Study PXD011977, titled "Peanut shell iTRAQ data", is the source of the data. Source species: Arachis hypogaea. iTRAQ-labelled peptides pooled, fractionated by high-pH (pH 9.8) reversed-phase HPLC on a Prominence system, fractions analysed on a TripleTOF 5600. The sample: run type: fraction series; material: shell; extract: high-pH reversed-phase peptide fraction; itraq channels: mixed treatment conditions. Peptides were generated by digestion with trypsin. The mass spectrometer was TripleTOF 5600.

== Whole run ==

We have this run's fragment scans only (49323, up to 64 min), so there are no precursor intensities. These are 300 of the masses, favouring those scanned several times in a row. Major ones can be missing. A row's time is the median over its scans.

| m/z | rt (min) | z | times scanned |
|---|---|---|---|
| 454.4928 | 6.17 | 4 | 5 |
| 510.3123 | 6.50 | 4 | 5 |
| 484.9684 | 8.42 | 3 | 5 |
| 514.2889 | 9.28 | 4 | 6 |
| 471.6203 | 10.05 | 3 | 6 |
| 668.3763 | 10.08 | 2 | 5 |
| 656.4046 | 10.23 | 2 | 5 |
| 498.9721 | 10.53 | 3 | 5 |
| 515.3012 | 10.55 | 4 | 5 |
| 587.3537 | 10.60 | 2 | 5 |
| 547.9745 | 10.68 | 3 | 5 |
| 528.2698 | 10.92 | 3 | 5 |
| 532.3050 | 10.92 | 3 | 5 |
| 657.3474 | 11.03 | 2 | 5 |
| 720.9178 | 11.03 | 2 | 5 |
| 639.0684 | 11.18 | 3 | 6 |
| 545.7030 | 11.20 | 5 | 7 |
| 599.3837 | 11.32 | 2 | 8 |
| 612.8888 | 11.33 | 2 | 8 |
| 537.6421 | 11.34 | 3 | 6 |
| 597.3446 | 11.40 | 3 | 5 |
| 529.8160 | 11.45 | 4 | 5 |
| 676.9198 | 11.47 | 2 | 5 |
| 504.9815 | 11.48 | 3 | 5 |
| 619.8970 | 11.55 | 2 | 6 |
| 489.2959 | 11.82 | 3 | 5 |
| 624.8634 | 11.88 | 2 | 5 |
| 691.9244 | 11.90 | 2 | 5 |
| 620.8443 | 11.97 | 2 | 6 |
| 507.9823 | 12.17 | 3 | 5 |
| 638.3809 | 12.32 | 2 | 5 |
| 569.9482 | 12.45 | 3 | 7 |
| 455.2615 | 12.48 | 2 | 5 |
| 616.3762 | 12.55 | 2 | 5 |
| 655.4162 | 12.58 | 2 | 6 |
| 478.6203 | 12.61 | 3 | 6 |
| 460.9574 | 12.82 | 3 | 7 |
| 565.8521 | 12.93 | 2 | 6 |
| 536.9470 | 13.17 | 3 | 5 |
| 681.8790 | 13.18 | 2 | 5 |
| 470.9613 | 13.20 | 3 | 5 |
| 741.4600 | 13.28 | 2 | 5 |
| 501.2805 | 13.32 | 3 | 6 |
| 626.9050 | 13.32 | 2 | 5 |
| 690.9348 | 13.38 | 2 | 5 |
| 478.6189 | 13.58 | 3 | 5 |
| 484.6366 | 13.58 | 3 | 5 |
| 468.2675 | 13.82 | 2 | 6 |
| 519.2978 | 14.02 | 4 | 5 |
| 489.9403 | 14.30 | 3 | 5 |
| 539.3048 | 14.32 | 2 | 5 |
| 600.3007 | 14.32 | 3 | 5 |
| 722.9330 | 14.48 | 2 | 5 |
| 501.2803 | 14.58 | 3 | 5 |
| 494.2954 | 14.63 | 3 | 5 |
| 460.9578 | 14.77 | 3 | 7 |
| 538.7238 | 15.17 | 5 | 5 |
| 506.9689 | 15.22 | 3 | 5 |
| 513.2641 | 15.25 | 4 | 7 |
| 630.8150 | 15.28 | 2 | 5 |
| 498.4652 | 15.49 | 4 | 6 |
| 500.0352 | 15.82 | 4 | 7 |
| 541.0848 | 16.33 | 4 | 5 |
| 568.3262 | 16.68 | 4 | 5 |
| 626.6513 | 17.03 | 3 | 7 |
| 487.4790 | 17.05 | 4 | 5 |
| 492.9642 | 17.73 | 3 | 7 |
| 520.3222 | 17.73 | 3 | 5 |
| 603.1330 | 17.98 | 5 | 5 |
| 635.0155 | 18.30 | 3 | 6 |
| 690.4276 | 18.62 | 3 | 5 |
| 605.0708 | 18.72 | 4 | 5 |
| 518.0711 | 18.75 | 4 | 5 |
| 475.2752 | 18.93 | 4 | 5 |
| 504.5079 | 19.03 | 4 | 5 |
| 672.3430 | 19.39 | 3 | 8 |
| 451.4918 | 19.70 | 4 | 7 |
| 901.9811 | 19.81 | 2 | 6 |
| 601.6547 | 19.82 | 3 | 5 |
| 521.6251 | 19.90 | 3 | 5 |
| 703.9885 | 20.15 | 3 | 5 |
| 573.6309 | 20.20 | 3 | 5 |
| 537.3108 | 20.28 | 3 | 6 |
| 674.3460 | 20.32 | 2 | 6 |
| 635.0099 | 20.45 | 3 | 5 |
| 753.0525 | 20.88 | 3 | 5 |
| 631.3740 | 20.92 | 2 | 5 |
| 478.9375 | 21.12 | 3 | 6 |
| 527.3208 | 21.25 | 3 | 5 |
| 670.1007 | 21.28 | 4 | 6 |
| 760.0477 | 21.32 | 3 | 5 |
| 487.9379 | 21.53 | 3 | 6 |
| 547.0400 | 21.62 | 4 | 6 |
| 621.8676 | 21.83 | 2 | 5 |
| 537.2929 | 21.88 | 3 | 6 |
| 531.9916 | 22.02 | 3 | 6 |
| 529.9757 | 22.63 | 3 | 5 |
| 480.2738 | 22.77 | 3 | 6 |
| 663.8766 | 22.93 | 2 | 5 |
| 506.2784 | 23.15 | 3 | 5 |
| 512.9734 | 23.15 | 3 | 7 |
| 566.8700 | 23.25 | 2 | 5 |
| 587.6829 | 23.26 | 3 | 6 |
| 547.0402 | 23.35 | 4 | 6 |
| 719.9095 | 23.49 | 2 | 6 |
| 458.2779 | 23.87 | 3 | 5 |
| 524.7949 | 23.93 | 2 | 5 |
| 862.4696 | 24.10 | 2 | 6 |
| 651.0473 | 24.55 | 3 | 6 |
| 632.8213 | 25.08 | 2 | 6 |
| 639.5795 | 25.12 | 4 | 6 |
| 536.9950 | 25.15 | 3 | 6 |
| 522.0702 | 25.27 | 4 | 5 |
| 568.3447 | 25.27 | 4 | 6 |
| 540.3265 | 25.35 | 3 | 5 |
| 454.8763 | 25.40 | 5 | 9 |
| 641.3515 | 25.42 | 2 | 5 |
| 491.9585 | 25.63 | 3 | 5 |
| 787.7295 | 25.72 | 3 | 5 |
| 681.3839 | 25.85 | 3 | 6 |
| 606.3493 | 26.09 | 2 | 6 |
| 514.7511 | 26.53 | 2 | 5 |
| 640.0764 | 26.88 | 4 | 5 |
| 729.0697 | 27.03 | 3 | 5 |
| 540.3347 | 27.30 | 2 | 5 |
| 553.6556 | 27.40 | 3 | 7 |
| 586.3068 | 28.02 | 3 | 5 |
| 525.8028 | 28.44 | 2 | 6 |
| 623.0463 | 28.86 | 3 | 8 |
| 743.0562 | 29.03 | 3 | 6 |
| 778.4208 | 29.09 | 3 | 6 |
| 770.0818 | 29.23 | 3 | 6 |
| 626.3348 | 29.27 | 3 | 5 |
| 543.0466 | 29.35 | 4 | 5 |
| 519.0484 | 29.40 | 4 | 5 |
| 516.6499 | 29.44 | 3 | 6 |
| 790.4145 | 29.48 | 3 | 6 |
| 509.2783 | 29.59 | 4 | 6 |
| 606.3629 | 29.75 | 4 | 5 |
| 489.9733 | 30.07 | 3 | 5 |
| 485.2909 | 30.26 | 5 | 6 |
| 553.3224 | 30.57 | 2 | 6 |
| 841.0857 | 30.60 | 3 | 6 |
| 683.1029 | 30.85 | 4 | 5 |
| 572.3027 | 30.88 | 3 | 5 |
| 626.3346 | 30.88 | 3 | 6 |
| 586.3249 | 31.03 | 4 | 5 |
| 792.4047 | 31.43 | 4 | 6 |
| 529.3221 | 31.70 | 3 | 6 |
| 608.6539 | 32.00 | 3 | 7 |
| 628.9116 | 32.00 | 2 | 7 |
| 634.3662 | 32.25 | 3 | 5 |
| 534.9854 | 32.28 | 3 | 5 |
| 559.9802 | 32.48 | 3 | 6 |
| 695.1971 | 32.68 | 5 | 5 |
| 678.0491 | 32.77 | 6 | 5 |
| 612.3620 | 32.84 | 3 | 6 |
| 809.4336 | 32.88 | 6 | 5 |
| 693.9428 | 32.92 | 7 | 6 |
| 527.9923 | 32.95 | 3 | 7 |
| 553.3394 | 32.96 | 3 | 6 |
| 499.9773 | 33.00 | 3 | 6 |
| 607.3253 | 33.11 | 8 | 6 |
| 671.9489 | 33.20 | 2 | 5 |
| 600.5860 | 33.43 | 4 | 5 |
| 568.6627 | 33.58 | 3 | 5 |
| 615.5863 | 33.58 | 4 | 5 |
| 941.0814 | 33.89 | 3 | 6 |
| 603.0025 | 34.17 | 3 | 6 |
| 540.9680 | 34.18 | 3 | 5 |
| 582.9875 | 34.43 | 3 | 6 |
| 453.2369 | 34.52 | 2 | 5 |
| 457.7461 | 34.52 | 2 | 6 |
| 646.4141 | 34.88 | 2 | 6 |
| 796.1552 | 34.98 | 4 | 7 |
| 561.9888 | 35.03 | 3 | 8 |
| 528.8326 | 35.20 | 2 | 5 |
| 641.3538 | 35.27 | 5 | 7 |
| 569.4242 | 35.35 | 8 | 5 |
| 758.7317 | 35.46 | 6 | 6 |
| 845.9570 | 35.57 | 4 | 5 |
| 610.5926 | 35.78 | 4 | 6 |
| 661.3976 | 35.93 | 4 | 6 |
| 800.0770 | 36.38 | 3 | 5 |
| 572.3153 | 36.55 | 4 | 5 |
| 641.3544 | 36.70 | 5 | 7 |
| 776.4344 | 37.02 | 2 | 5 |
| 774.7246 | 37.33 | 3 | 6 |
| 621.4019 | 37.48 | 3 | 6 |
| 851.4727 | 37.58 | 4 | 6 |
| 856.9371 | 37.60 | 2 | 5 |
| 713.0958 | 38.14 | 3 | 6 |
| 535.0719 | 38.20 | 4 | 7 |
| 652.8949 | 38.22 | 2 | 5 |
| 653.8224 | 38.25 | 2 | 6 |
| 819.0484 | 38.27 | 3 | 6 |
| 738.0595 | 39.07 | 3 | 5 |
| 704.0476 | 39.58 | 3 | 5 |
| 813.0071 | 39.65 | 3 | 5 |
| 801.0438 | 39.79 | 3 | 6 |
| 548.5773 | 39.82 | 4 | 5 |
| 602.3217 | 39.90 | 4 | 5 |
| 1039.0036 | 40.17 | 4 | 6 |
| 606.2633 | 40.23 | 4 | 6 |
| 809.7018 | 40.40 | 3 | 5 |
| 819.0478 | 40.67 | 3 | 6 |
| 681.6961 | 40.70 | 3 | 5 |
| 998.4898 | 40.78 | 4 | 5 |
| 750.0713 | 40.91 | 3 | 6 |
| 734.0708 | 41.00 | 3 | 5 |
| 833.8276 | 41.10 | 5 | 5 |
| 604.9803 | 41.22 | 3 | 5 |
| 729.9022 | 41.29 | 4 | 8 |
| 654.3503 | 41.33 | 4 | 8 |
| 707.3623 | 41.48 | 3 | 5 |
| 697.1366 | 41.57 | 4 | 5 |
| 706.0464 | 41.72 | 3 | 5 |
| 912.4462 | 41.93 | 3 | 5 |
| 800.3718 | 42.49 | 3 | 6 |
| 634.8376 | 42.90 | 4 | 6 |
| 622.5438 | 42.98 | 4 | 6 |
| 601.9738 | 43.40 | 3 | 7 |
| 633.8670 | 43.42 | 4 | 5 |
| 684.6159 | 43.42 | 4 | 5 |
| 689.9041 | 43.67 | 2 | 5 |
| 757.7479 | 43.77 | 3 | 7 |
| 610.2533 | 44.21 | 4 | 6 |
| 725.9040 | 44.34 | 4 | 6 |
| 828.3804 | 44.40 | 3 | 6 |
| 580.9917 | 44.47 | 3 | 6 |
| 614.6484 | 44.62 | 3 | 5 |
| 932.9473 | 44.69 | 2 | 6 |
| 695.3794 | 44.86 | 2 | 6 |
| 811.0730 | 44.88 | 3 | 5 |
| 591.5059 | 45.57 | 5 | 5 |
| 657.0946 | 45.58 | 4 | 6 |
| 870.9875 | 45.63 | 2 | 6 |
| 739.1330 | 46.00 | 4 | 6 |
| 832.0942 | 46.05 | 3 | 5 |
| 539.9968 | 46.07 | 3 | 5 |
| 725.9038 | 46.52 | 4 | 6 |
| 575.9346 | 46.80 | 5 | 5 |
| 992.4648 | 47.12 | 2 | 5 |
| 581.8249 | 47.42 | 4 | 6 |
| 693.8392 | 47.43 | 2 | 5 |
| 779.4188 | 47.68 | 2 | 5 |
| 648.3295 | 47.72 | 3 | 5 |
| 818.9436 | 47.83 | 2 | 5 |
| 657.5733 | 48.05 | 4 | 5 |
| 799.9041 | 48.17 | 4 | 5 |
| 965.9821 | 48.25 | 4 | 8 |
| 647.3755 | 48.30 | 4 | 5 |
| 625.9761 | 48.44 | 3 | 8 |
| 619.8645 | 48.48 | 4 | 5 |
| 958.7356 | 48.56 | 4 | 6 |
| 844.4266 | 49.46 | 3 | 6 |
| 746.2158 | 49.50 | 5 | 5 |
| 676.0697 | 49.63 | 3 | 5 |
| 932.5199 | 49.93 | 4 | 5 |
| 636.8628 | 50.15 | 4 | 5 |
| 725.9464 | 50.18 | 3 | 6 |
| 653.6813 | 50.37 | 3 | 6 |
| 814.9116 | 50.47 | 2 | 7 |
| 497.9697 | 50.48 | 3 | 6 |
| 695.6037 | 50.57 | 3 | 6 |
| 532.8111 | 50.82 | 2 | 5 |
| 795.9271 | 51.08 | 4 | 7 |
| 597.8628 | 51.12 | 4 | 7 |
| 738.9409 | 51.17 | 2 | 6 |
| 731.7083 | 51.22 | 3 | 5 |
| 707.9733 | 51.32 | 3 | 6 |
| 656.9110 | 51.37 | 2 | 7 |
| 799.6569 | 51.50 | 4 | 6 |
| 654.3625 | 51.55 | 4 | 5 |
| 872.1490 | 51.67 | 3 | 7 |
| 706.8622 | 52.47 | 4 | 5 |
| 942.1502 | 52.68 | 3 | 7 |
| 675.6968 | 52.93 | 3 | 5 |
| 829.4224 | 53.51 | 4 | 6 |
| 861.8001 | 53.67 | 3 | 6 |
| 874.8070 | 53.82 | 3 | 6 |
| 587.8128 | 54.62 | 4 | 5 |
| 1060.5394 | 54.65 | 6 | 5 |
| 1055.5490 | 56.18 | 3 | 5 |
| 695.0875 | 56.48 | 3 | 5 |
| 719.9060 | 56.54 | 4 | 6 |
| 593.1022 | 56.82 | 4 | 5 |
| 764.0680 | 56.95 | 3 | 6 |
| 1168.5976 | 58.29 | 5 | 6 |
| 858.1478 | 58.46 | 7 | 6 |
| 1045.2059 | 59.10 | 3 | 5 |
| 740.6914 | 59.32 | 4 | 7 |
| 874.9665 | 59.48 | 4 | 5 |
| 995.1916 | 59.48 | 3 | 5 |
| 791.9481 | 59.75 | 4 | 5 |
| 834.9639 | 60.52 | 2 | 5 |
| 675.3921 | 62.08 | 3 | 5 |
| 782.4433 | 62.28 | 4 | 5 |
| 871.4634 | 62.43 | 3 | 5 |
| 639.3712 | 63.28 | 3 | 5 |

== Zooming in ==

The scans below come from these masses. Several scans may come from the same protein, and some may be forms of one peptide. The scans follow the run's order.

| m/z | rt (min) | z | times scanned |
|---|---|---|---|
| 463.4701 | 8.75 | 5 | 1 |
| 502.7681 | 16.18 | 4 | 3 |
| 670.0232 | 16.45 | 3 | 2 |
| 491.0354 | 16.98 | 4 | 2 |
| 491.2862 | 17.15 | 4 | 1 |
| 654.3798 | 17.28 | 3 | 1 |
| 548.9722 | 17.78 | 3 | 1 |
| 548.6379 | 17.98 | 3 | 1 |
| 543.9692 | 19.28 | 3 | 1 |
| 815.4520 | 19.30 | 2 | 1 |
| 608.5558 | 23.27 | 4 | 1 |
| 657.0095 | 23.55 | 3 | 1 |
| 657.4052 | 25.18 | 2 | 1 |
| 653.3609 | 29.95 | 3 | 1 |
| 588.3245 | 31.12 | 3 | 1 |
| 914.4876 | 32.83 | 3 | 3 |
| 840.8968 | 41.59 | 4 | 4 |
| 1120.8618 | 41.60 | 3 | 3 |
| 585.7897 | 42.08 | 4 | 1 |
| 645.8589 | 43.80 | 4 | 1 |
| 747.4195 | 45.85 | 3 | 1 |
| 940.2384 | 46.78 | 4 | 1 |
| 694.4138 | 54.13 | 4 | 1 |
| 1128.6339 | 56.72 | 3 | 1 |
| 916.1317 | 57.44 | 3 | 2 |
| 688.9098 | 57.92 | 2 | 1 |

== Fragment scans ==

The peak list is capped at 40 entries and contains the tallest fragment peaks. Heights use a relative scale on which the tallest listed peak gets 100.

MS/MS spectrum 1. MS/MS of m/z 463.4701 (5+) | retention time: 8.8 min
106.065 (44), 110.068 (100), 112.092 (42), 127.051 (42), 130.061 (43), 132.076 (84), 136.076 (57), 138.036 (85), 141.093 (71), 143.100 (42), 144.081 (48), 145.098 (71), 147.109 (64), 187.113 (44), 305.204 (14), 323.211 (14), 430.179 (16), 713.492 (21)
Proposed sequence: none found

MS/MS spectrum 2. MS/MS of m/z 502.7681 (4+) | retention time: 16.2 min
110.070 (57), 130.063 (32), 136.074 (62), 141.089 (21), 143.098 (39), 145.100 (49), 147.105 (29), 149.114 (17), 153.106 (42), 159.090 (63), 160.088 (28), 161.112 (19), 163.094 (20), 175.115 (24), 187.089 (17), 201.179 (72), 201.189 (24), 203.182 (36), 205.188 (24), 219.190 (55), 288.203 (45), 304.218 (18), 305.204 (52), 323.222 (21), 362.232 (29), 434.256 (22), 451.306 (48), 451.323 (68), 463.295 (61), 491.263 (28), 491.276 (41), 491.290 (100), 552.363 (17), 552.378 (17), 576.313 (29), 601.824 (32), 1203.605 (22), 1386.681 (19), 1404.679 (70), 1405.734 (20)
Proposed sequence: [iTRAQ8plex]-WISDSRDEYTK[iTRAQ8plex]
Est. probability: 0.99
Close rivals: none
Protein: Succinate dehydrogenase [ubiquinone] iron-sulfur subunit, mitochondrial (Ahy_B06g084911, A0A444YT04)
Fragment assignments: 136.07 -> imm. Y, 159.09 -> imm. W, 451.32 -> y1, 463.30 -> a1, 491.29 -> b1, 552.36 -> y2, 601.82 -> y7²⁺, 1386.68 -> y9-H2O, 1404.68 -> y9

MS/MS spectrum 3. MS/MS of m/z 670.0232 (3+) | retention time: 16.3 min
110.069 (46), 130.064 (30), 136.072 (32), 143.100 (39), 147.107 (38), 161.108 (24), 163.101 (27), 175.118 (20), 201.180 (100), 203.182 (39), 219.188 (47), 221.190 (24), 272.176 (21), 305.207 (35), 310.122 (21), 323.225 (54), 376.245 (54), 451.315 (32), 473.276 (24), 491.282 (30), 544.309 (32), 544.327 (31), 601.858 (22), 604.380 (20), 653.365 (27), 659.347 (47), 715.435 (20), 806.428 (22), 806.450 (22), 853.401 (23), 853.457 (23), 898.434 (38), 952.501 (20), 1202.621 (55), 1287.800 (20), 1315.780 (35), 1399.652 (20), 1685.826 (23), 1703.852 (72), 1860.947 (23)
Proposed sequence: [iTRAQ8plex]-WISDSRDEYTK[iTRAQ8plex]
Est. probability: 0.90
Close rivals: none
Protein: Succinate dehydrogenase [ubiquinone] iron-sulfur subunit, mitochondrial (Ahy_B06g084911, A0A444YT04)
Fragment assignments: 451.32 -> y1, 806.43 -> b4, 1202.62 -> y7

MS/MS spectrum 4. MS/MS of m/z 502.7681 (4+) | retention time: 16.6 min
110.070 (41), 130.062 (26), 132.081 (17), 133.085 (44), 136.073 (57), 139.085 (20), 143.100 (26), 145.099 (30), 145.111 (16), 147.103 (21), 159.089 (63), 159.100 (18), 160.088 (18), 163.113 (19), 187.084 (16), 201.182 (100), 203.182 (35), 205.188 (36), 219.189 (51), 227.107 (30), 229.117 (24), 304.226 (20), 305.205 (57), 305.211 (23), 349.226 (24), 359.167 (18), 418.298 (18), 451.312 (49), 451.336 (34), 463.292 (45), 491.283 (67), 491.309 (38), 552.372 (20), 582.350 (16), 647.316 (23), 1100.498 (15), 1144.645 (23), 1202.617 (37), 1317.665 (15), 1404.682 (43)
Same precursor as scan 2 and at about the same time. The peaks in common include that scan's b1, y1, y2 and y9.
Proposed sequence: [iTRAQ8plex]-WISDSRDEYTK[iTRAQ8plex]
Est. probability: 0.99
Close rivals: none
Protein: Succinate dehydrogenase [ubiquinone] iron-sulfur subunit, mitochondrial (Ahy_B06g084911, A0A444YT04)
Fragment assignments: 136.07 -> imm. Y, 159.09 -> imm. W, 305.21 -> tag ion, 451.31 -> y1, 463.29 -> a1, 491.28 -> b1, 552.37 -> y2, 647.32 -> b8²⁺, 1202.62 -> y7, 1317.67 -> y8, 1404.68 -> y9

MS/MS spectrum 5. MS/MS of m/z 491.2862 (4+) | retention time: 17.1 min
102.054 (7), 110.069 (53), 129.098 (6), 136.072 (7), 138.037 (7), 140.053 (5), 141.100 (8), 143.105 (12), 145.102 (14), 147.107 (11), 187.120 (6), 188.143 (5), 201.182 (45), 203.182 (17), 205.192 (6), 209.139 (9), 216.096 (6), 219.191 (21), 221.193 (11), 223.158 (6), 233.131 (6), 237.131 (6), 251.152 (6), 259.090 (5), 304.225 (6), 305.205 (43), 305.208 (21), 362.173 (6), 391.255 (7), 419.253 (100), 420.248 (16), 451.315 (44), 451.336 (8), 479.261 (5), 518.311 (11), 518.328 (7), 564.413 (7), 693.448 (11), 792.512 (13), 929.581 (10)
Proposed sequence: [iTRAQ8plex]-NVNTGELHVEIK[iTRAQ8plex] with an M+1 precursor
Est. probability: 0.75
Close rivals: [iTRAQ8plex]-NVN[Deamidated]TGELHVEIK[iTRAQ8plex] (confidence 0.20)
Protein: C2 domain-containing protein (Ahy_B04g070795, A0A444ZJA7)
Fragment assignments (top candidate): 110.07 -> imm. H, 223.16 -> internal LH-CO, 251.15 -> internal LH, 391.26 -> a1, 419.25 -> b1, 451.32 -> y1, 479.26 -> internal ELHV, 518.33 -> b2, 564.41 -> y2, 693.45 -> y3, 792.51 -> y4, 929.58 -> y5

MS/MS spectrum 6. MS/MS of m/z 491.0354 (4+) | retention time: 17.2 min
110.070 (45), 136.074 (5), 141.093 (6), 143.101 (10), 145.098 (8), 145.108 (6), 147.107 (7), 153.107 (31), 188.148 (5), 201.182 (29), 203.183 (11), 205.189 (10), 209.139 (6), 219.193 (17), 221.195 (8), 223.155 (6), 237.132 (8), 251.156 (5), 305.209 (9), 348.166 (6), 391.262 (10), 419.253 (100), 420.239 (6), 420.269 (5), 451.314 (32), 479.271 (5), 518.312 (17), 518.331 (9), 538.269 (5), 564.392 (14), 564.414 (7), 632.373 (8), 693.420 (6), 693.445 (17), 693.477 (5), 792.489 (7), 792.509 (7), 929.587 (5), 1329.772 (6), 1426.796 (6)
Proposed sequence: [iTRAQ8plex]-NVNTGELHVEIK[iTRAQ8plex]
Est. probability: 0.99
Close rivals: none
Protein: C2 domain-containing protein (Ahy_B04g070795, A0A444ZJA7)
Fragment assignments: 110.07 -> imm. H, 391.26 -> a1, 419.25 -> b1, 451.31 -> y1, 518.33 -> b2, 564.39 -> y2, 632.37 -> b3, 693.45 -> y3, 792.51 -> y4, 929.59 -> y5, 1329.77 -> y9, 1426.80 -> y10-NH3

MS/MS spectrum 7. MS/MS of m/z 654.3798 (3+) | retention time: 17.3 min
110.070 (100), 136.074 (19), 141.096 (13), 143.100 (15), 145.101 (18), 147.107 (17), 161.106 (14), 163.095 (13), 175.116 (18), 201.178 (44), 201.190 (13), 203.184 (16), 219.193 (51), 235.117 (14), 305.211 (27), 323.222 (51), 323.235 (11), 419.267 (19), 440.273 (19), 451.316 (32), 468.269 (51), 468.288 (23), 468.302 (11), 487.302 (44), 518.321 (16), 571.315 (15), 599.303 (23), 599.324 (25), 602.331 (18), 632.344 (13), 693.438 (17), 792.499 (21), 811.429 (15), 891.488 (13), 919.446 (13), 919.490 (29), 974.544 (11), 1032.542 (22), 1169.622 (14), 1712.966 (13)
Same neutral mass as scan 6, at another charge and at about the same time. Recurring here: scan 6's b2, y1, y3 and y4.
Proposed sequence: [iTRAQ8plex]-NVNTGELHVEIK[iTRAQ8plex]
Est. probability: 0.99
Close rivals: none
Protein: C2 domain-containing protein (Ahy_B04g070795, A0A444ZJA7)
Fragment assignments: 110.07 -> imm. H, 305.21 -> tag ion, 451.32 -> y1, 518.32 -> b2, 693.44 -> y3, 792.50 -> y4, 919.49 -> b6, 1032.54 -> b7, 1169.62 -> b8

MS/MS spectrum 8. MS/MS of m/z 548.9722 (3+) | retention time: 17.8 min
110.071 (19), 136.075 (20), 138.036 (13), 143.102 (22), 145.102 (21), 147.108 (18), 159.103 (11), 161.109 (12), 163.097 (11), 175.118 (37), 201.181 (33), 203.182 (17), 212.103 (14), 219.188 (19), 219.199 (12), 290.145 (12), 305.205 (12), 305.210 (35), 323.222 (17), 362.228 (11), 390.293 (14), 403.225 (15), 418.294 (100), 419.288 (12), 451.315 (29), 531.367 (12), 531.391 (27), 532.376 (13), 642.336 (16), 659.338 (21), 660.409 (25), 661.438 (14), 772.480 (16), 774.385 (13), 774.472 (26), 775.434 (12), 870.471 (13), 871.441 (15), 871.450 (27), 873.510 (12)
Proposed sequence: [iTRAQ8plex]-ILENPNQQLDR with an M+1 precursor
Est. probability: 0.85
Close rivals: [iTRAQ8plex]-ILENPN[Deamidated]QQLDR (confidence 0.10)
Protein: Suppressor of forked domain-containing protein (Ahy_A06g027801, A0A445CPT5)
Fragment assignments (top candidate): 175.12 -> y1, 290.15 -> y2, 305.21 -> tag ion, 390.29 -> a1, 403.23 -> y3, 418.29 -> b1, 531.39 -> b2, 659.34 -> y5, 660.41 -> b3, 774.47 -> b4

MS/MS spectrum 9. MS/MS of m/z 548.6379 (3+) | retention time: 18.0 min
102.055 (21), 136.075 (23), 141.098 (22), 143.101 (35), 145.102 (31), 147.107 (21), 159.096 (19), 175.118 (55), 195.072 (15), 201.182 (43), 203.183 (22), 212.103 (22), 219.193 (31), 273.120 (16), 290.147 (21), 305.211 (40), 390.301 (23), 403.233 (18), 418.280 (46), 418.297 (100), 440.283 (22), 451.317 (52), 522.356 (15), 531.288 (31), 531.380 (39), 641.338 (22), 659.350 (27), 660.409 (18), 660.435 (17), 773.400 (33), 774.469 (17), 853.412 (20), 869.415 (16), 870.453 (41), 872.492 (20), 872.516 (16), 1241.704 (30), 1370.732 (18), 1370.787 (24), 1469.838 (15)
Proposed sequence: [iTRAQ8plex]-ILENPNQQLDR
Est. probability: 0.99
Close rivals: none
Protein: Suppressor of forked domain-containing protein (Ahy_A06g027801, A0A445CPT5)
Fragment assignments: 102.06 -> imm. E, 175.12 -> y1, 212.10 -> internal NP, 273.12 -> y2-NH3, 290.15 -> y2, 305.21 -> tag ion, 390.30 -> a1, 403.23 -> y3, 418.30 -> b1, 531.29 -> y4, 531.38 -> b2, 641.34 -> y5-H2O, 659.35 -> y5, 660.44 -> b3, 773.40 -> y6, 774.47 -> b4, 853.41 -> y7-NH3, 870.45 -> y7

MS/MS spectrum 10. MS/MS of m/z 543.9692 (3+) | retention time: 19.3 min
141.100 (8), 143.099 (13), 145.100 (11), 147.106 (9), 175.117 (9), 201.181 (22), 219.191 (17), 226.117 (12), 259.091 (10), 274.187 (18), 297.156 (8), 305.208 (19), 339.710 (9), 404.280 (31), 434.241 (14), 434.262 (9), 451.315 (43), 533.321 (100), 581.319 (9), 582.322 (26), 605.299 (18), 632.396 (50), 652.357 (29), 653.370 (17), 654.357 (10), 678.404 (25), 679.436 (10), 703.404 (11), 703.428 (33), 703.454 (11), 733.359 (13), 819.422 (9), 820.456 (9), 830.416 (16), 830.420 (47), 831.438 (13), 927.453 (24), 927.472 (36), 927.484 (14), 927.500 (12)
Proposed sequence: [iTRAQ8plex]-VEVAPPQAMEVR
Est. probability: 0.99
Close rivals: none
Protein: Alcohol dehydrogenase 1 (Ahy_B02g060631, A0A445AIW1)
Fragment assignments: 175.12 -> y1, 226.12 -> internal PQ, 274.19 -> y2, 297.16 -> internal PQA, 404.28 -> b1, 533.32 -> b2, 605.30 -> y5, 632.40 -> b3, 703.43 -> b4, 733.36 -> y6, 830.42 -> y7, 927.47 -> y8

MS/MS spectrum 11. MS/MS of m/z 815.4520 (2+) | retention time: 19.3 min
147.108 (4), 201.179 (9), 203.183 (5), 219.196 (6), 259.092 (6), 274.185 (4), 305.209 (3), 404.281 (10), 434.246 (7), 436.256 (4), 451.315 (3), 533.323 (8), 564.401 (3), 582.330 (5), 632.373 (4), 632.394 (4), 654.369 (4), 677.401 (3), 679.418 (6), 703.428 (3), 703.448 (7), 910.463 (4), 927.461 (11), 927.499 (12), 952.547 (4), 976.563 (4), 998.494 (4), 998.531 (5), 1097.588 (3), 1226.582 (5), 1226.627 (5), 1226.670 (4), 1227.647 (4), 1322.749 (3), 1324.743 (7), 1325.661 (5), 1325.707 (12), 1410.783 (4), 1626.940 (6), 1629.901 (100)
The same neutral mass as scan 10, at another charge and at about the same time. Recurring here: that scan's b1, b2, b3, b4, y2 and y8.
Proposed sequence: [iTRAQ8plex]-VEVAPPQAMEVR
Est. probability: 0.99
Close rivals: none
Protein: Alcohol dehydrogenase 1 (Ahy_B02g060631, A0A445AIW1)
Fragment assignments: 274.19 -> y2, 404.28 -> b1, 533.32 -> b2, 632.39 -> b3, 703.43 -> b4, 927.46 -> y8, 998.49 -> y9, 1097.59 -> y10, 1226.63 -> y11, 1227.65 -> b9, 1629.90 -> p

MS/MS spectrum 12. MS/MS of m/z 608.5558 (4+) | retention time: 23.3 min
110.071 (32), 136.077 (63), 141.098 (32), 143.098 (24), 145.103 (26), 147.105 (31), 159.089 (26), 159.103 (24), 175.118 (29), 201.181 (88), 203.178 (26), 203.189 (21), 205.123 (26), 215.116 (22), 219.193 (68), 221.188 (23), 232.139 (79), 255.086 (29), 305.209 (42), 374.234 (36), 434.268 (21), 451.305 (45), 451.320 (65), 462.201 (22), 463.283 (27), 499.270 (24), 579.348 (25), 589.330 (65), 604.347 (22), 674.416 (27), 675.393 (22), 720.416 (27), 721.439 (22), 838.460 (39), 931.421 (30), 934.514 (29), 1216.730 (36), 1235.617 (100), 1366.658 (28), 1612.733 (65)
Proposed sequence: [iTRAQ8plex]-SAGSLVDMMPEK[iTRAQ8plex]DDDGR
Est. probability: 0.99
Close rivals: none
Protein: protein-serine/threonine phosphatase (Ahy_B06g085249, A0A444YTZ2)
Fragment assignments: 175.12 -> y1, 215.12 -> y2-NH3, 232.14 -> y2, 462.20 -> y4, 463.28 -> b2, 589.33 -> b4-H2O, 720.42 -> b5, 934.51 -> b7, 1235.62 -> y8, 1366.66 -> y9, 1612.73 -> y11

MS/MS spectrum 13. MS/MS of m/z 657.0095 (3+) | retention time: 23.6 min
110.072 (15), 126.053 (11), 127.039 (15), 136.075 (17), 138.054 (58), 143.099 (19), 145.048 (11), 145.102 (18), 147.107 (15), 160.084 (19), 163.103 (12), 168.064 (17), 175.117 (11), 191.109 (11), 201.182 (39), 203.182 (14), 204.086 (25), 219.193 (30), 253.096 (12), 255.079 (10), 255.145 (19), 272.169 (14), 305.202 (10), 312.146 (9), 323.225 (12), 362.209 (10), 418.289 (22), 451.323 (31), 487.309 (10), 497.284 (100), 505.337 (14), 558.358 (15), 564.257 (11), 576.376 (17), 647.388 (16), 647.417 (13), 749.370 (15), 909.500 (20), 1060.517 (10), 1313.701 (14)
Proposed sequence: [iTRAQ8plex]-LSAAFDPVDHDPQPR
Est. probability: 0.99
Close rivals: none
Protein: Axial regulator YABBY 2 (Ahy_A08g039576, A0A445BWP9)
Fragment assignments: 110.07 -> imm. H, 175.12 -> y1, 255.15 -> y2-NH3, 272.17 -> y2, 418.29 -> b1, 487.31 -> b2-H2O, 497.28 -> y4, 505.34 -> b2, 558.36 -> b3-H2O, 576.38 -> b3, 749.37 -> y6, 909.50 -> b6, 1060.52 -> y9

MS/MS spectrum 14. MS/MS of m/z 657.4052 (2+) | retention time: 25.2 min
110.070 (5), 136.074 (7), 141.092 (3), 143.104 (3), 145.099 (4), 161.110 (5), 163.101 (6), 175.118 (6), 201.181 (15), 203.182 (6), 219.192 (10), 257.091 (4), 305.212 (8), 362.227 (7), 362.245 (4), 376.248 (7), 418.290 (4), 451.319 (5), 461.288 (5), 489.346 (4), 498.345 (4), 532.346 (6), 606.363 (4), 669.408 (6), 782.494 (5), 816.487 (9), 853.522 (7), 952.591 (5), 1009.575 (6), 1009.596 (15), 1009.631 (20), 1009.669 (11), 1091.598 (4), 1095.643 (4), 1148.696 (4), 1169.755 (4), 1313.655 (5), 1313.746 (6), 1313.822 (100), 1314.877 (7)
Proposed sequence: [iTRAQ8plex]-GVAIGNPLLR
Est. probability: 0.90
Close rivals: none
Protein: Carboxypeptidase (Ahy_A06g030148, A0A445CVC4)
Fragment assignments: 175.12 -> y1, 305.21 -> tag ion, 498.35 -> y4, 532.35 -> b3, 669.41 -> y6, 782.49 -> y7, 816.49 -> b6, 853.52 -> y8, 952.59 -> y9, 1009.60 -> b8-NH3, 1313.82 -> p

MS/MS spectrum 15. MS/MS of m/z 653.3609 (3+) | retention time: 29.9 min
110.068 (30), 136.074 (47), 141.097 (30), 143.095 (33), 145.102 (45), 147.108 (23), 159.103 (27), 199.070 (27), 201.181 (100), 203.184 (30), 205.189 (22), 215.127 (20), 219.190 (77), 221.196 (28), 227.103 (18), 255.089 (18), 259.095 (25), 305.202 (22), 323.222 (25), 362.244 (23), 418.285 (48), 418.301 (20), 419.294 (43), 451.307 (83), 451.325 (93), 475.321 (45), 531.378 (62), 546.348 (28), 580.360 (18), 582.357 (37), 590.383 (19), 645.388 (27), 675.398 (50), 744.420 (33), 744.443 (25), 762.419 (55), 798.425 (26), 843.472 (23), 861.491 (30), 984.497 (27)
Proposed sequence: [iTRAQ8plex]-GLAESVLGESEMK[iTRAQ8plex]
Est. probability: 0.99
Close rivals: none
Protein: 3'-5' exonuclease domain-containing protein (Ahy_B04g072804, A0A444ZNT5)
Fragment assignments: 451.33 -> y1, 475.32 -> b2, 546.35 -> b3, 582.36 -> y2, 675.40 -> b4, 744.42 -> b5-H2O, 762.42 -> b5, 798.43 -> y4, 843.47 -> b6-H2O, 861.49 -> b6, 984.50 -> y6

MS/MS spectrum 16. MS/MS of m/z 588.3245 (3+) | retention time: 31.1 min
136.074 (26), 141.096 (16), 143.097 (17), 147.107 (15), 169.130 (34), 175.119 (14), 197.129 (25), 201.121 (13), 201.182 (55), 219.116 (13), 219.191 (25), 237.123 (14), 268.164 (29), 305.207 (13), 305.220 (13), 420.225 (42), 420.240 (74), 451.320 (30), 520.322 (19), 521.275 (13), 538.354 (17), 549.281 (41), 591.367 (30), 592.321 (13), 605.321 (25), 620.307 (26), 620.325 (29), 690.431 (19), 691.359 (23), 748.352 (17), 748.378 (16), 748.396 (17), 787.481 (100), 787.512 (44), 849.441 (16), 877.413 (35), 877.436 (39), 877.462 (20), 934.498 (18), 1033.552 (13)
Proposed sequence: [iTRAQ8plex]-DEAAGEVPVAFVVR
Est. probability: 0.99
Close rivals: none
Protein: Protein kinase domain-containing protein (Ahy_B04g068938, A0A444ZBC2)
Fragment assignments: 175.12 -> y1, 268.16 -> internal PVA, 420.24 -> b1, 520.32 -> y4, 549.28 -> b2, 591.37 -> y5, 592.32 -> a3, 620.33 -> b3, 690.43 -> y6, 691.36 -> b4, 748.38 -> b5, 787.48 -> y7, 877.41 -> b6

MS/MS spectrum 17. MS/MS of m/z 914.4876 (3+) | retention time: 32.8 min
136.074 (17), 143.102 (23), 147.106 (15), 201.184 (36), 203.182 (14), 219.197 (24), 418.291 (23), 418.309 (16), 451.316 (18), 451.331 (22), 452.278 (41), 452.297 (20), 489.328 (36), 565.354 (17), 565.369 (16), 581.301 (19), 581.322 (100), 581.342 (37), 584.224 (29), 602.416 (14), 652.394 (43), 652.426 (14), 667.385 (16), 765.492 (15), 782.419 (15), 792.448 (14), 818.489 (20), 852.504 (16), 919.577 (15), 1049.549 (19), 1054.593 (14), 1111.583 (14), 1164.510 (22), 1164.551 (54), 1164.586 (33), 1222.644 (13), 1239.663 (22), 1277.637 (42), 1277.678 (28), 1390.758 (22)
Proposed sequence: [iTRAQ8plex]-LAISETYQGTDSQFLDSEK[iTRAQ8plex] with an M+1 precursor
Est. probability: 0.75
Close rivals: none
Protein: protein-serine/threonine phosphatase (Ahy_B06g085249, A0A444YTZ2), if the peptide is right
Fragment assignments: 136.07 -> imm. Y, 418.29 -> b1, 451.32 -> y1, 489.33 -> b2, 602.42 -> b3, 667.39 -> y3, 782.42 -> y4, 818.49 -> b5, 1239.66 -> y8-H2O

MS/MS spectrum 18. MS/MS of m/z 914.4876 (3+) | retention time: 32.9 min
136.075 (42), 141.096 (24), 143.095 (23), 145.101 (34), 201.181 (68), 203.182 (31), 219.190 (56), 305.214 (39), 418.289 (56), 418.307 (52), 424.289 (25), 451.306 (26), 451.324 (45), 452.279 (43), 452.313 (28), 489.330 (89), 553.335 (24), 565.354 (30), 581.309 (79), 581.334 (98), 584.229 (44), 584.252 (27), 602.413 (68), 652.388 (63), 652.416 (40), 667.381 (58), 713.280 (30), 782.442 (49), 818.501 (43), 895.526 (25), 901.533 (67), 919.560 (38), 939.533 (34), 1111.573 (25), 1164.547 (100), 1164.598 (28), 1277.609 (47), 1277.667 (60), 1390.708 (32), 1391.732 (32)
Proposed sequence: [iTRAQ8plex]-LAISETYQGTDSQFLDSEK[iTRAQ8plex] with an M+1 precursor
Est. probability: 0.35
Close rivals: none
Protein: protein-serine/threonine phosphatase (Ahy_B06g085249, A0A444YTZ2), if the peptide is right
Fragment assignments: 136.08 -> imm. Y, 418.29 -> b1, 451.32 -> y1, 489.33 -> b2, 602.41 -> b3, 667.38 -> y3, 818.50 -> b5, 901.53 -> b6-H2O

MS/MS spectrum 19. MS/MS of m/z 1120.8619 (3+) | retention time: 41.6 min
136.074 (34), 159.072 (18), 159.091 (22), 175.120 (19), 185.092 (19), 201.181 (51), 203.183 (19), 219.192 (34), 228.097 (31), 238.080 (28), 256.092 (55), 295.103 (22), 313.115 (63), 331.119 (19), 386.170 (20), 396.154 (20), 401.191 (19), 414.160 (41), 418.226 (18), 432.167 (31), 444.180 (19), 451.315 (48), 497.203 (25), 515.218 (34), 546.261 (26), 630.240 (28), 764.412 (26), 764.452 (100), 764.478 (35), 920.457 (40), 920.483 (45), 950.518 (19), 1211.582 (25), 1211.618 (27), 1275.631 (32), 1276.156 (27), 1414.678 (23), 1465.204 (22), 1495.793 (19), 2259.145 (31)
Proposed sequence: [Acetyl]-GSSGTTDYGAYTYQELEREPYWPSEK[iTRAQ8plex]
Est. probability: 0.90
Close rivals: none
Protein: NAD-dependent epimerase/dehydratase domain-containing protein (Ahy_A06g027525, A0A445CNY6)
Fragment assignments: 136.07 -> imm. Y, 159.09 -> imm. W, 185.09 -> internal PS, 256.09 -> b3-H2O, 313.12 -> b4-H2O, 331.12 -> b4, 414.16 -> b5-H2O, 432.17 -> b5, 451.32 -> y1, 515.22 -> b6-H2O, 630.24 -> b7-H2O, 764.45 -> y4, 950.52 -> y5, 1211.58 -> y16²⁺, 1275.63 -> y18²⁺, 1414.68 -> y20²⁺, 1465.20 -> y21²⁺, 1495.79 -> y9, 2259.15 -> y15

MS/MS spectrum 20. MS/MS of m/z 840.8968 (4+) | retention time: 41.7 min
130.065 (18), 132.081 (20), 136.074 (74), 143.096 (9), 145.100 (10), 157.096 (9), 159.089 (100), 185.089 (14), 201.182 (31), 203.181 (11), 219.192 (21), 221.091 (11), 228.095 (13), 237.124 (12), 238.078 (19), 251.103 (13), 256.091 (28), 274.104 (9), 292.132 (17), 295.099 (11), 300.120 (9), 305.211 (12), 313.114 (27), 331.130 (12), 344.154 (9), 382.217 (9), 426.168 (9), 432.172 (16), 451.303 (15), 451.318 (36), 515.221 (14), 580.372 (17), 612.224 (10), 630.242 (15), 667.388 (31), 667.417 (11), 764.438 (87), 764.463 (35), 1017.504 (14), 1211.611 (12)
The same neutral mass as scan 19, at another charge and at about the same time. The peaks in common include that scan's b5, y1 and y4.
Proposed sequence: [Acetyl]-GSSGTTDYGAYTYQELEREPYWPSEK[iTRAQ8plex]
Est. probability: 0.90
Close rivals: none
Protein: NAD-dependent epimerase/dehydratase domain-containing protein (Ahy_A06g027525, A0A445CNY6)
Fragment assignments: 136.07 -> imm. Y, 159.09 -> imm. W, 221.09 -> internal YG, 256.09 -> b3-H2O, 274.10 -> b3, 305.21 -> tag ion, 313.11 -> b4-H2O, 331.13 -> b4, 432.17 -> b5, 451.32 -> y1, 580.37 -> y2, 630.24 -> b7-H2O, 667.39 -> y3, 764.44 -> y4, 1211.61 -> y16²⁺

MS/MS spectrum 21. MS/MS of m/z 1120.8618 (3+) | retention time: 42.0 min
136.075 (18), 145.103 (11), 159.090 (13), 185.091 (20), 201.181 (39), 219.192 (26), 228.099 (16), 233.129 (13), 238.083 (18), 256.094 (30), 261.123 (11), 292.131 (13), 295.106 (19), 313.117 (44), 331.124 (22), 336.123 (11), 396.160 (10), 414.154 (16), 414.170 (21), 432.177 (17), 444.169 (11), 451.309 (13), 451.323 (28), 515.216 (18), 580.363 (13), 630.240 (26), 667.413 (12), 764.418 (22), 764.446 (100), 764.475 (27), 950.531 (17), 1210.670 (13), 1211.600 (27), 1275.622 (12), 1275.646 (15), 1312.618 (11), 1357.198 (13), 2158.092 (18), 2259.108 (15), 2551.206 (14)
Same precursor as scan 19 and at about the same time. Recurring here: that scan's b4, b5, y1, y4, y5, y15, y16²⁺ and y18²⁺.
Proposed sequence: [Acetyl]-GSSGTTDYGAYTYQELEREPYWPSEK[iTRAQ8plex]
Est. probability: 0.90
Close rivals: none
Protein: NAD-dependent epimerase/dehydratase domain-containing protein (Ahy_A06g027525, A0A445CNY6)
Fragment assignments: 136.08 -> imm. Y, 159.09 -> imm. W, 185.09 -> internal PS, 233.13 -> internal PY-CO, 256.09 -> b3-H2O, 261.12 -> internal PY, 292.13 -> internal YQ, 313.12 -> b4-H2O, 331.12 -> b4, 336.12 -> internal DYG, 414.17 -> b5-H2O, 432.18 -> b5, 451.32 -> y1, 515.22 -> b6-H2O, 580.36 -> y2, 630.24 -> b7-H2O, 764.45 -> y4, 950.53 -> y5, 1211.60 -> y16²⁺, 1275.62 -> y18²⁺, 2158.09 -> y14, 2259.11 -> y15

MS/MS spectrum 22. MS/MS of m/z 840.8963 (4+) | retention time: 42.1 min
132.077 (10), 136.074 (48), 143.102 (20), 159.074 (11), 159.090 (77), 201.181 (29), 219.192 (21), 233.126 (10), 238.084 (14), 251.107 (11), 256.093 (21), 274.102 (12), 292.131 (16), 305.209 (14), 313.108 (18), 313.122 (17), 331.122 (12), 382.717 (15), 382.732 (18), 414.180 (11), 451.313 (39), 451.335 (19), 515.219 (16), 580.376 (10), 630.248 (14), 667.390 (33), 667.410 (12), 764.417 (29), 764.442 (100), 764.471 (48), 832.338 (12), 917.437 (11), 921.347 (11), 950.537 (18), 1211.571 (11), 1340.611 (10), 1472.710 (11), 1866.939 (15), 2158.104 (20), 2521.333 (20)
The same precursor as scan 20 and at about the same time. Shared peaks include scan 20's b3, b4, y1, y3 and y4.
Proposed sequence: [Acetyl]-GSSGTTDYGAYTYQELEREPYWPSEK[iTRAQ8plex]
Est. probability: 0.90
Close rivals: none
Protein: NAD-dependent epimerase/dehydratase domain-containing protein (Ahy_A06g027525, A0A445CNY6)
Fragment assignments: 136.07 -> imm. Y, 159.07 -> a2, 159.09 -> imm. W, 256.09 -> b3-H2O, 274.10 -> b3, 305.21 -> tag ion, 331.12 -> b4, 382.73 -> y4²⁺, 451.31 -> y1, 515.22 -> b6-H2O, 630.25 -> b7-H2O, 667.39 -> y3, 764.44 -> y4, 921.35 -> b10-H2O, 950.54 -> y5, 1866.94 -> y12, 2158.10 -> y14

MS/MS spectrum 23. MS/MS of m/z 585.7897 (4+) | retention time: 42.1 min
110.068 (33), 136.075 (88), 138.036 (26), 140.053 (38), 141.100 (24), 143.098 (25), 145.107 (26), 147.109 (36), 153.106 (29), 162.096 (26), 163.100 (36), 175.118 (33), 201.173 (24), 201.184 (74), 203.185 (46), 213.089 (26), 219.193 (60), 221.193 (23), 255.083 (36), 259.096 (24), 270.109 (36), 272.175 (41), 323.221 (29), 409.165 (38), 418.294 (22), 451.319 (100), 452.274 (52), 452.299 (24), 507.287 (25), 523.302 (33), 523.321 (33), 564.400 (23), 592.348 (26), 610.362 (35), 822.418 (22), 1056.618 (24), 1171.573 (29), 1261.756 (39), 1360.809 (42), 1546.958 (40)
Proposed sequence: none found

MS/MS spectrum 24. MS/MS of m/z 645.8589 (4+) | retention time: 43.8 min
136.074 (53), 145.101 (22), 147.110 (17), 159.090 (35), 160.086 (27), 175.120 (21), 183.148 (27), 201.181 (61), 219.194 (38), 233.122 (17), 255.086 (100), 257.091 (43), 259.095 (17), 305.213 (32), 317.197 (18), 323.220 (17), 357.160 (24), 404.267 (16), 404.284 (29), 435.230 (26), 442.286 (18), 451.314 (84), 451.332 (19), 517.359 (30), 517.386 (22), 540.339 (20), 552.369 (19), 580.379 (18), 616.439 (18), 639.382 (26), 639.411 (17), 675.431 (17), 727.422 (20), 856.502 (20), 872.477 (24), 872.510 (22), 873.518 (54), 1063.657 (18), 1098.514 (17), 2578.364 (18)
Proposed sequence: unknown

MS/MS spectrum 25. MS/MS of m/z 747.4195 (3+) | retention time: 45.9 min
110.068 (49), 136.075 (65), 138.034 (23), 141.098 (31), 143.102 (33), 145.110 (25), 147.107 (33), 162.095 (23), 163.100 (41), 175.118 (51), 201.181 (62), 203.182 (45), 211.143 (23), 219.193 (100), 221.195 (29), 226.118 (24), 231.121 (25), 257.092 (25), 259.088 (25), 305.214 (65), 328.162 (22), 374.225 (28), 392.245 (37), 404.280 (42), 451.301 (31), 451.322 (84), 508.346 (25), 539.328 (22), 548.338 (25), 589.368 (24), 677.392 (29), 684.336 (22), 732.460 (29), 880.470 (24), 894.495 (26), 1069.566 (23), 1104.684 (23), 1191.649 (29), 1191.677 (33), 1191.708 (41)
Proposed sequence: [iTRAQ8plex]-QMISEVLQLSGANNK[iTRAQ8plex]
Est. probability: 0.60
Close rivals: none
Protein: Isoflavone 2'-hydroxylase (Ahy_A03g010335, A0A445DME7), if the peptide is right
Fragment assignments: 305.21 -> tag ion, 451.32 -> y1, 548.34 -> y2-NH3, 677.39 -> b3, 894.50 -> y6

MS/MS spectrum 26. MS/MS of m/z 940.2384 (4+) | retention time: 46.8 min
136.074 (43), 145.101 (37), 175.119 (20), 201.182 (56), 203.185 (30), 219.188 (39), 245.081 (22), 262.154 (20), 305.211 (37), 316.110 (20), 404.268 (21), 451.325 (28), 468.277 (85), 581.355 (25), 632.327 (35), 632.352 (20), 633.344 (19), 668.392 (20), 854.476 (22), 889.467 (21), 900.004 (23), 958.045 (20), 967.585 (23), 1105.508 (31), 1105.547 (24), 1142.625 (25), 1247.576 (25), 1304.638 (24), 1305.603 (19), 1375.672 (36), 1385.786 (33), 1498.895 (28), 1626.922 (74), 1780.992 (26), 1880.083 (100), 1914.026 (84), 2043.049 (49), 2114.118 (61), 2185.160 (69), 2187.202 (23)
Proposed sequence: [iTRAQ8plex]-ELAANRPLSELQTADEAAVVAGAASEAADQTVER
Est. probability: 0.90
Close rivals: none
Protein: Suppressor of forked domain-containing protein (Ahy_A06g027801, A0A445CPT5)
Fragment assignments: 175.12 -> y1, 305.21 -> tag ion, 632.33 -> y5, 900.00 -> b14²⁺, 1105.51 -> y10, 1142.63 -> b19²⁺, 1247.58 -> y12, 1375.67 -> y14, 1385.79 -> b10, 1626.92 -> b12, 1780.99 -> b14-H2O, 1914.03 -> b15, 2043.05 -> b16, 2114.12 -> b17, 2185.16 -> b18

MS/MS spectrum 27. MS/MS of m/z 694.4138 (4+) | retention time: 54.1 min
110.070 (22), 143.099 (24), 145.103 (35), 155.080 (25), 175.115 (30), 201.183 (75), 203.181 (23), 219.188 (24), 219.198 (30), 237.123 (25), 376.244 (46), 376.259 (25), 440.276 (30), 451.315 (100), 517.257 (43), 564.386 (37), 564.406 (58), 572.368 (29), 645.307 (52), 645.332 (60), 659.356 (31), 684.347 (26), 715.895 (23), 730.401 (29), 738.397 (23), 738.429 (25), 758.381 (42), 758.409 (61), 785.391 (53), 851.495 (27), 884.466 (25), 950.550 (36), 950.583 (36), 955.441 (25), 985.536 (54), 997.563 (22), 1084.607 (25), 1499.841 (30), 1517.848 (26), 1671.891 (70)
Proposed sequence: [iTRAQ8plex]-AAYQLVHTEISPGLLEAIIK[iTRAQ8plex]
Est. probability: 0.99
Close rivals: none
Protein: Suppressor of forked domain-containing protein (Ahy_A06g027801, A0A445CPT5)
Fragment assignments: 110.07 -> imm. H, 376.24 -> b1, 451.32 -> y1, 564.41 -> y2, 572.37 -> y8-NH3²⁺, 659.36 -> b9²⁺, 715.90 -> b10²⁺, 738.40 -> b4, 851.50 -> b5, 884.47 -> b14-NH3²⁺, 950.55 -> b6, 1499.84 -> b11-H2O, 1517.85 -> b11, 1671.89 -> b13

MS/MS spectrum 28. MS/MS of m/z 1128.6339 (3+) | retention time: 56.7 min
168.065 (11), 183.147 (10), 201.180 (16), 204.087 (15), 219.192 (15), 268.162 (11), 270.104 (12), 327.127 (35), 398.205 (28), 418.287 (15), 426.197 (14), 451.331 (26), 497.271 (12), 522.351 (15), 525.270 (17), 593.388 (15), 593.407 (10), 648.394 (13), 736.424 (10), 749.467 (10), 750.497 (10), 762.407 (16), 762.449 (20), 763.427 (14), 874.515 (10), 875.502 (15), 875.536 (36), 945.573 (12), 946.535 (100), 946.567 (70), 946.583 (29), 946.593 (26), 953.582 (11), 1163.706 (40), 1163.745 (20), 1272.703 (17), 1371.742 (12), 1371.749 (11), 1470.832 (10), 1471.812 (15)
Proposed sequence: [iTRAQ8plex]-ITENIAPGDGVVVFSMADVPLGFGVAAK[iTRAQ8plex] with an M+1 precursor
Est. probability: 0.90
Close rivals: none
Protein: 60S ribosome subunit biogenesis protein NIP7 homolog (Ahy_A04g017394, A0A444WN65)
Fragment assignments: 327.13 -> internal PGDG, 426.20 -> internal PGDGV, 522.35 -> y2, 593.39 -> y3, 648.39 -> b3, 875.50 -> b5, 946.54 -> b6, 953.58 -> y7, 1163.71 -> y9, 1371.74 -> b11, 1470.83 -> b12

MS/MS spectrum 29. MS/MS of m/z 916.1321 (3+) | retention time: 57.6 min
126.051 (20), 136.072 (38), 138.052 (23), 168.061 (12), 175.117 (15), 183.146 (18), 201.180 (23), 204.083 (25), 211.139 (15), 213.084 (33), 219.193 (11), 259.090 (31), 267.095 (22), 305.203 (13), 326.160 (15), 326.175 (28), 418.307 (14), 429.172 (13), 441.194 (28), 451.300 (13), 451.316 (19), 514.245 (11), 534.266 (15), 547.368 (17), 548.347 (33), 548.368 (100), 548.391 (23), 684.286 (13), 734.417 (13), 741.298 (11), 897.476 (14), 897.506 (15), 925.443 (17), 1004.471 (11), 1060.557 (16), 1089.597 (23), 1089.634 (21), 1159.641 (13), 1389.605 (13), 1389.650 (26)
Proposed sequence: [iTRAQ8plex]-IATSGYYVVVPDFFYGEPFDR
Est. probability: 0.90
Close rivals: none
Protein: Dienelactone hydrolase domain-containing protein (Ahy_B01g055833, A0A445AXA6)
Fragment assignments: 175.12 -> y1, 534.27 -> y4, 897.51 -> b6, 925.44 -> y15²⁺, 1060.56 -> b7, 1159.64 -> b8, 1389.61 -> y11

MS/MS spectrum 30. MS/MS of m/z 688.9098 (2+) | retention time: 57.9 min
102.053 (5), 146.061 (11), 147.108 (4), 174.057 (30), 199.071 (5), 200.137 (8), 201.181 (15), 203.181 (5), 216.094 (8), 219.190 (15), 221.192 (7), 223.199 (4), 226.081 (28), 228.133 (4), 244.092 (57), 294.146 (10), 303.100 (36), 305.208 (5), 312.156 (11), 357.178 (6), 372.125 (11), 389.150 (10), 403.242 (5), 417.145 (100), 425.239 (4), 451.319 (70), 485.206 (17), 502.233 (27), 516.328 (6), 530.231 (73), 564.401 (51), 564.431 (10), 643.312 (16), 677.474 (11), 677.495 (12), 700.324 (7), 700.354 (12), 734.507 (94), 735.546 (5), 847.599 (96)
Proposed sequence: [Acetyl]-MENILGLIK[iTRAQ8plex]
Est. probability: 0.99
Close rivals: none
Protein: C2 domain-containing protein (Ahy_B04g070795, A0A444ZJA7)
Fragment assignments: 146.06 -> a1, 174.06 -> b1, 226.08 -> internal EN-H2O, 228.13 -> internal NI, 244.09 -> internal EN, 303.10 -> b2, 357.18 -> internal ENI, 389.15 -> a3, 417.15 -> b3, 451.32 -> y1, 502.23 -> a4, 530.23 -> b4, 564.40 -> y2, 643.31 -> b5, 677.50 -> y3, 700.32 -> b6, 734.51 -> y4, 847.60 -> y5

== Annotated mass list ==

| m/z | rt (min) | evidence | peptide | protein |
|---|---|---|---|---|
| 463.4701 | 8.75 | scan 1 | no label | - |
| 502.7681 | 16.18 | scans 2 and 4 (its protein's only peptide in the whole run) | [iTRAQ8plex]-WISDSRDEYTK[iTRAQ8plex] | Succinate dehydrogenase [ubiquinone] iron-sulfur subunit, mitochondrial (A0A444YT04) (rests on one peptide) |
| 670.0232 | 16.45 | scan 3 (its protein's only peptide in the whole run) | [iTRAQ8plex]-WISDSRDEYTK[iTRAQ8plex] | Succinate dehydrogenase [ubiquinone] iron-sulfur subunit, mitochondrial (A0A444YT04) (rests on one peptide) |
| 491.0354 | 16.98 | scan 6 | [iTRAQ8plex]-NVNTGELHVEIK[iTRAQ8plex] | C2 domain-containing protein (A0A444ZJA7) |
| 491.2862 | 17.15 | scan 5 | [iTRAQ8plex]-NVNTGELHVEIK[iTRAQ8plex] with an M+1 precursor (uncertain) | C2 domain-containing protein (A0A444ZJA7) |
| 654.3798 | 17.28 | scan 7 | [iTRAQ8plex]-NVNTGELHVEIK[iTRAQ8plex] | C2 domain-containing protein (A0A444ZJA7) |
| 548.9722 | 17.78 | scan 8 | [iTRAQ8plex]-ILENPNQQLDR with an M+1 precursor | Suppressor of forked domain-containing protein (A0A445CPT5) |
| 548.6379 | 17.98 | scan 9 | [iTRAQ8plex]-ILENPNQQLDR | Suppressor of forked domain-containing protein (A0A445CPT5) |
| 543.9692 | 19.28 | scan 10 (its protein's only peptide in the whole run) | [iTRAQ8plex]-VEVAPPQAMEVR | Alcohol dehydrogenase 1 (A0A445AIW1) (rests on one peptide) |
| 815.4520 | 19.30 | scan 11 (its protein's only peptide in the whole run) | [iTRAQ8plex]-VEVAPPQAMEVR | Alcohol dehydrogenase 1 (A0A445AIW1) (rests on one peptide) |
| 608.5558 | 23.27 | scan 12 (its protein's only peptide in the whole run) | [iTRAQ8plex]-SAGSLVDMMPEK[iTRAQ8plex]DDDGR | protein-serine/threonine phosphatase (A0A444YTZ2) (rests on one peptide) |
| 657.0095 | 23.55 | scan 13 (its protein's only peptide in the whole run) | [iTRAQ8plex]-LSAAFDPVDHDPQPR | Axial regulator YABBY 2 (A0A445BWP9) (rests on one peptide) |
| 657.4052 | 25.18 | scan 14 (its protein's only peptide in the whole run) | [iTRAQ8plex]-GVAIGNPLLR | Carboxypeptidase (A0A445CVC4) (rests on one peptide) |
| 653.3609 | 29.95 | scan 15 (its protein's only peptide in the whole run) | [iTRAQ8plex]-GLAESVLGESEMK[iTRAQ8plex] | 3'-5' exonuclease domain-containing protein (A0A444ZNT5) (rests on one peptide) |
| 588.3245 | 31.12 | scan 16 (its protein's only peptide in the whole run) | [iTRAQ8plex]-DEAAGEVPVAFVVR | Protein kinase domain-containing protein (A0A444ZBC2) (rests on one peptide) |
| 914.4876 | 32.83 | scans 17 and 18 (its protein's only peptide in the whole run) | [iTRAQ8plex]-LAISETYQGTDSQFLDSEK[iTRAQ8plex] with an M+1 precursor (uncertain) | protein-serine/threonine phosphatase (A0A444YTZ2), if the peptide is right (rests on one peptide) |
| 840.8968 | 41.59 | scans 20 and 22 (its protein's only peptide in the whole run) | [Acetyl]-GSSGTTDYGAYTYQELEREPYWPSEK[iTRAQ8plex] | NAD-dependent epimerase/dehydratase domain-containing protein (A0A445CNY6) (rests on one peptide) |
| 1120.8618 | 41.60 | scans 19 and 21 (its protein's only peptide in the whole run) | [Acetyl]-GSSGTTDYGAYTYQELEREPYWPSEK[iTRAQ8plex] | NAD-dependent epimerase/dehydratase domain-containing protein (A0A445CNY6) (rests on one peptide) |
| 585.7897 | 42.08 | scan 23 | no label | - |
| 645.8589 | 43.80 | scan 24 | no label | - |
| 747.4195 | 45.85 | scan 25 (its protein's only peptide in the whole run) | [iTRAQ8plex]-QMISEVLQLSGANNK[iTRAQ8plex] (uncertain) | Isoflavone 2'-hydroxylase (A0A445DME7), if the peptide is right (rests on one peptide) |
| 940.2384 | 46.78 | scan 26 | [iTRAQ8plex]-ELAANRPLSELQTADEAAVVAGAASEAADQTVER | Suppressor of forked domain-containing protein (A0A445CPT5) |
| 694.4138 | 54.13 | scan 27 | [iTRAQ8plex]-AAYQLVHTEISPGLLEAIIK[iTRAQ8plex] | Suppressor of forked domain-containing protein (A0A445CPT5) |
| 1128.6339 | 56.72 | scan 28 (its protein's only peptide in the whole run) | [iTRAQ8plex]-ITENIAPGDGVVVFSMADVPLGFGVAAK[iTRAQ8plex] with an M+1 precursor | 60S ribosome subunit biogenesis protein NIP7 homolog (A0A444WN65) (rests on one peptide) |
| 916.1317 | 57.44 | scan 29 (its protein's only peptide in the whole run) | [iTRAQ8plex]-IATSGYYVVVPDFFYGEPFDR | Dienelactone hydrolase domain-containing protein (A0A445AXA6) (rests on one peptide) |
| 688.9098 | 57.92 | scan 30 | [Acetyl]-MENILGLIK[iTRAQ8plex] | C2 domain-containing protein (A0A444ZJA7) |

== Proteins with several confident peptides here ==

- Scans 5, 6, 7 and 30: 2 peptides of C2 domain-containing protein (Ahy_B04g070795, A0A444ZJA7). These scans cover residues 1-9 and 144-155 of its 170 residues.
- Scans 8, 9, 26 and 27: 3 peptides of Suppressor of forked domain-containing protein (Ahy_A06g027801, A0A445CPT5). These scans cover residues 421-431, 438-471 and 628-647 of its 947 residues.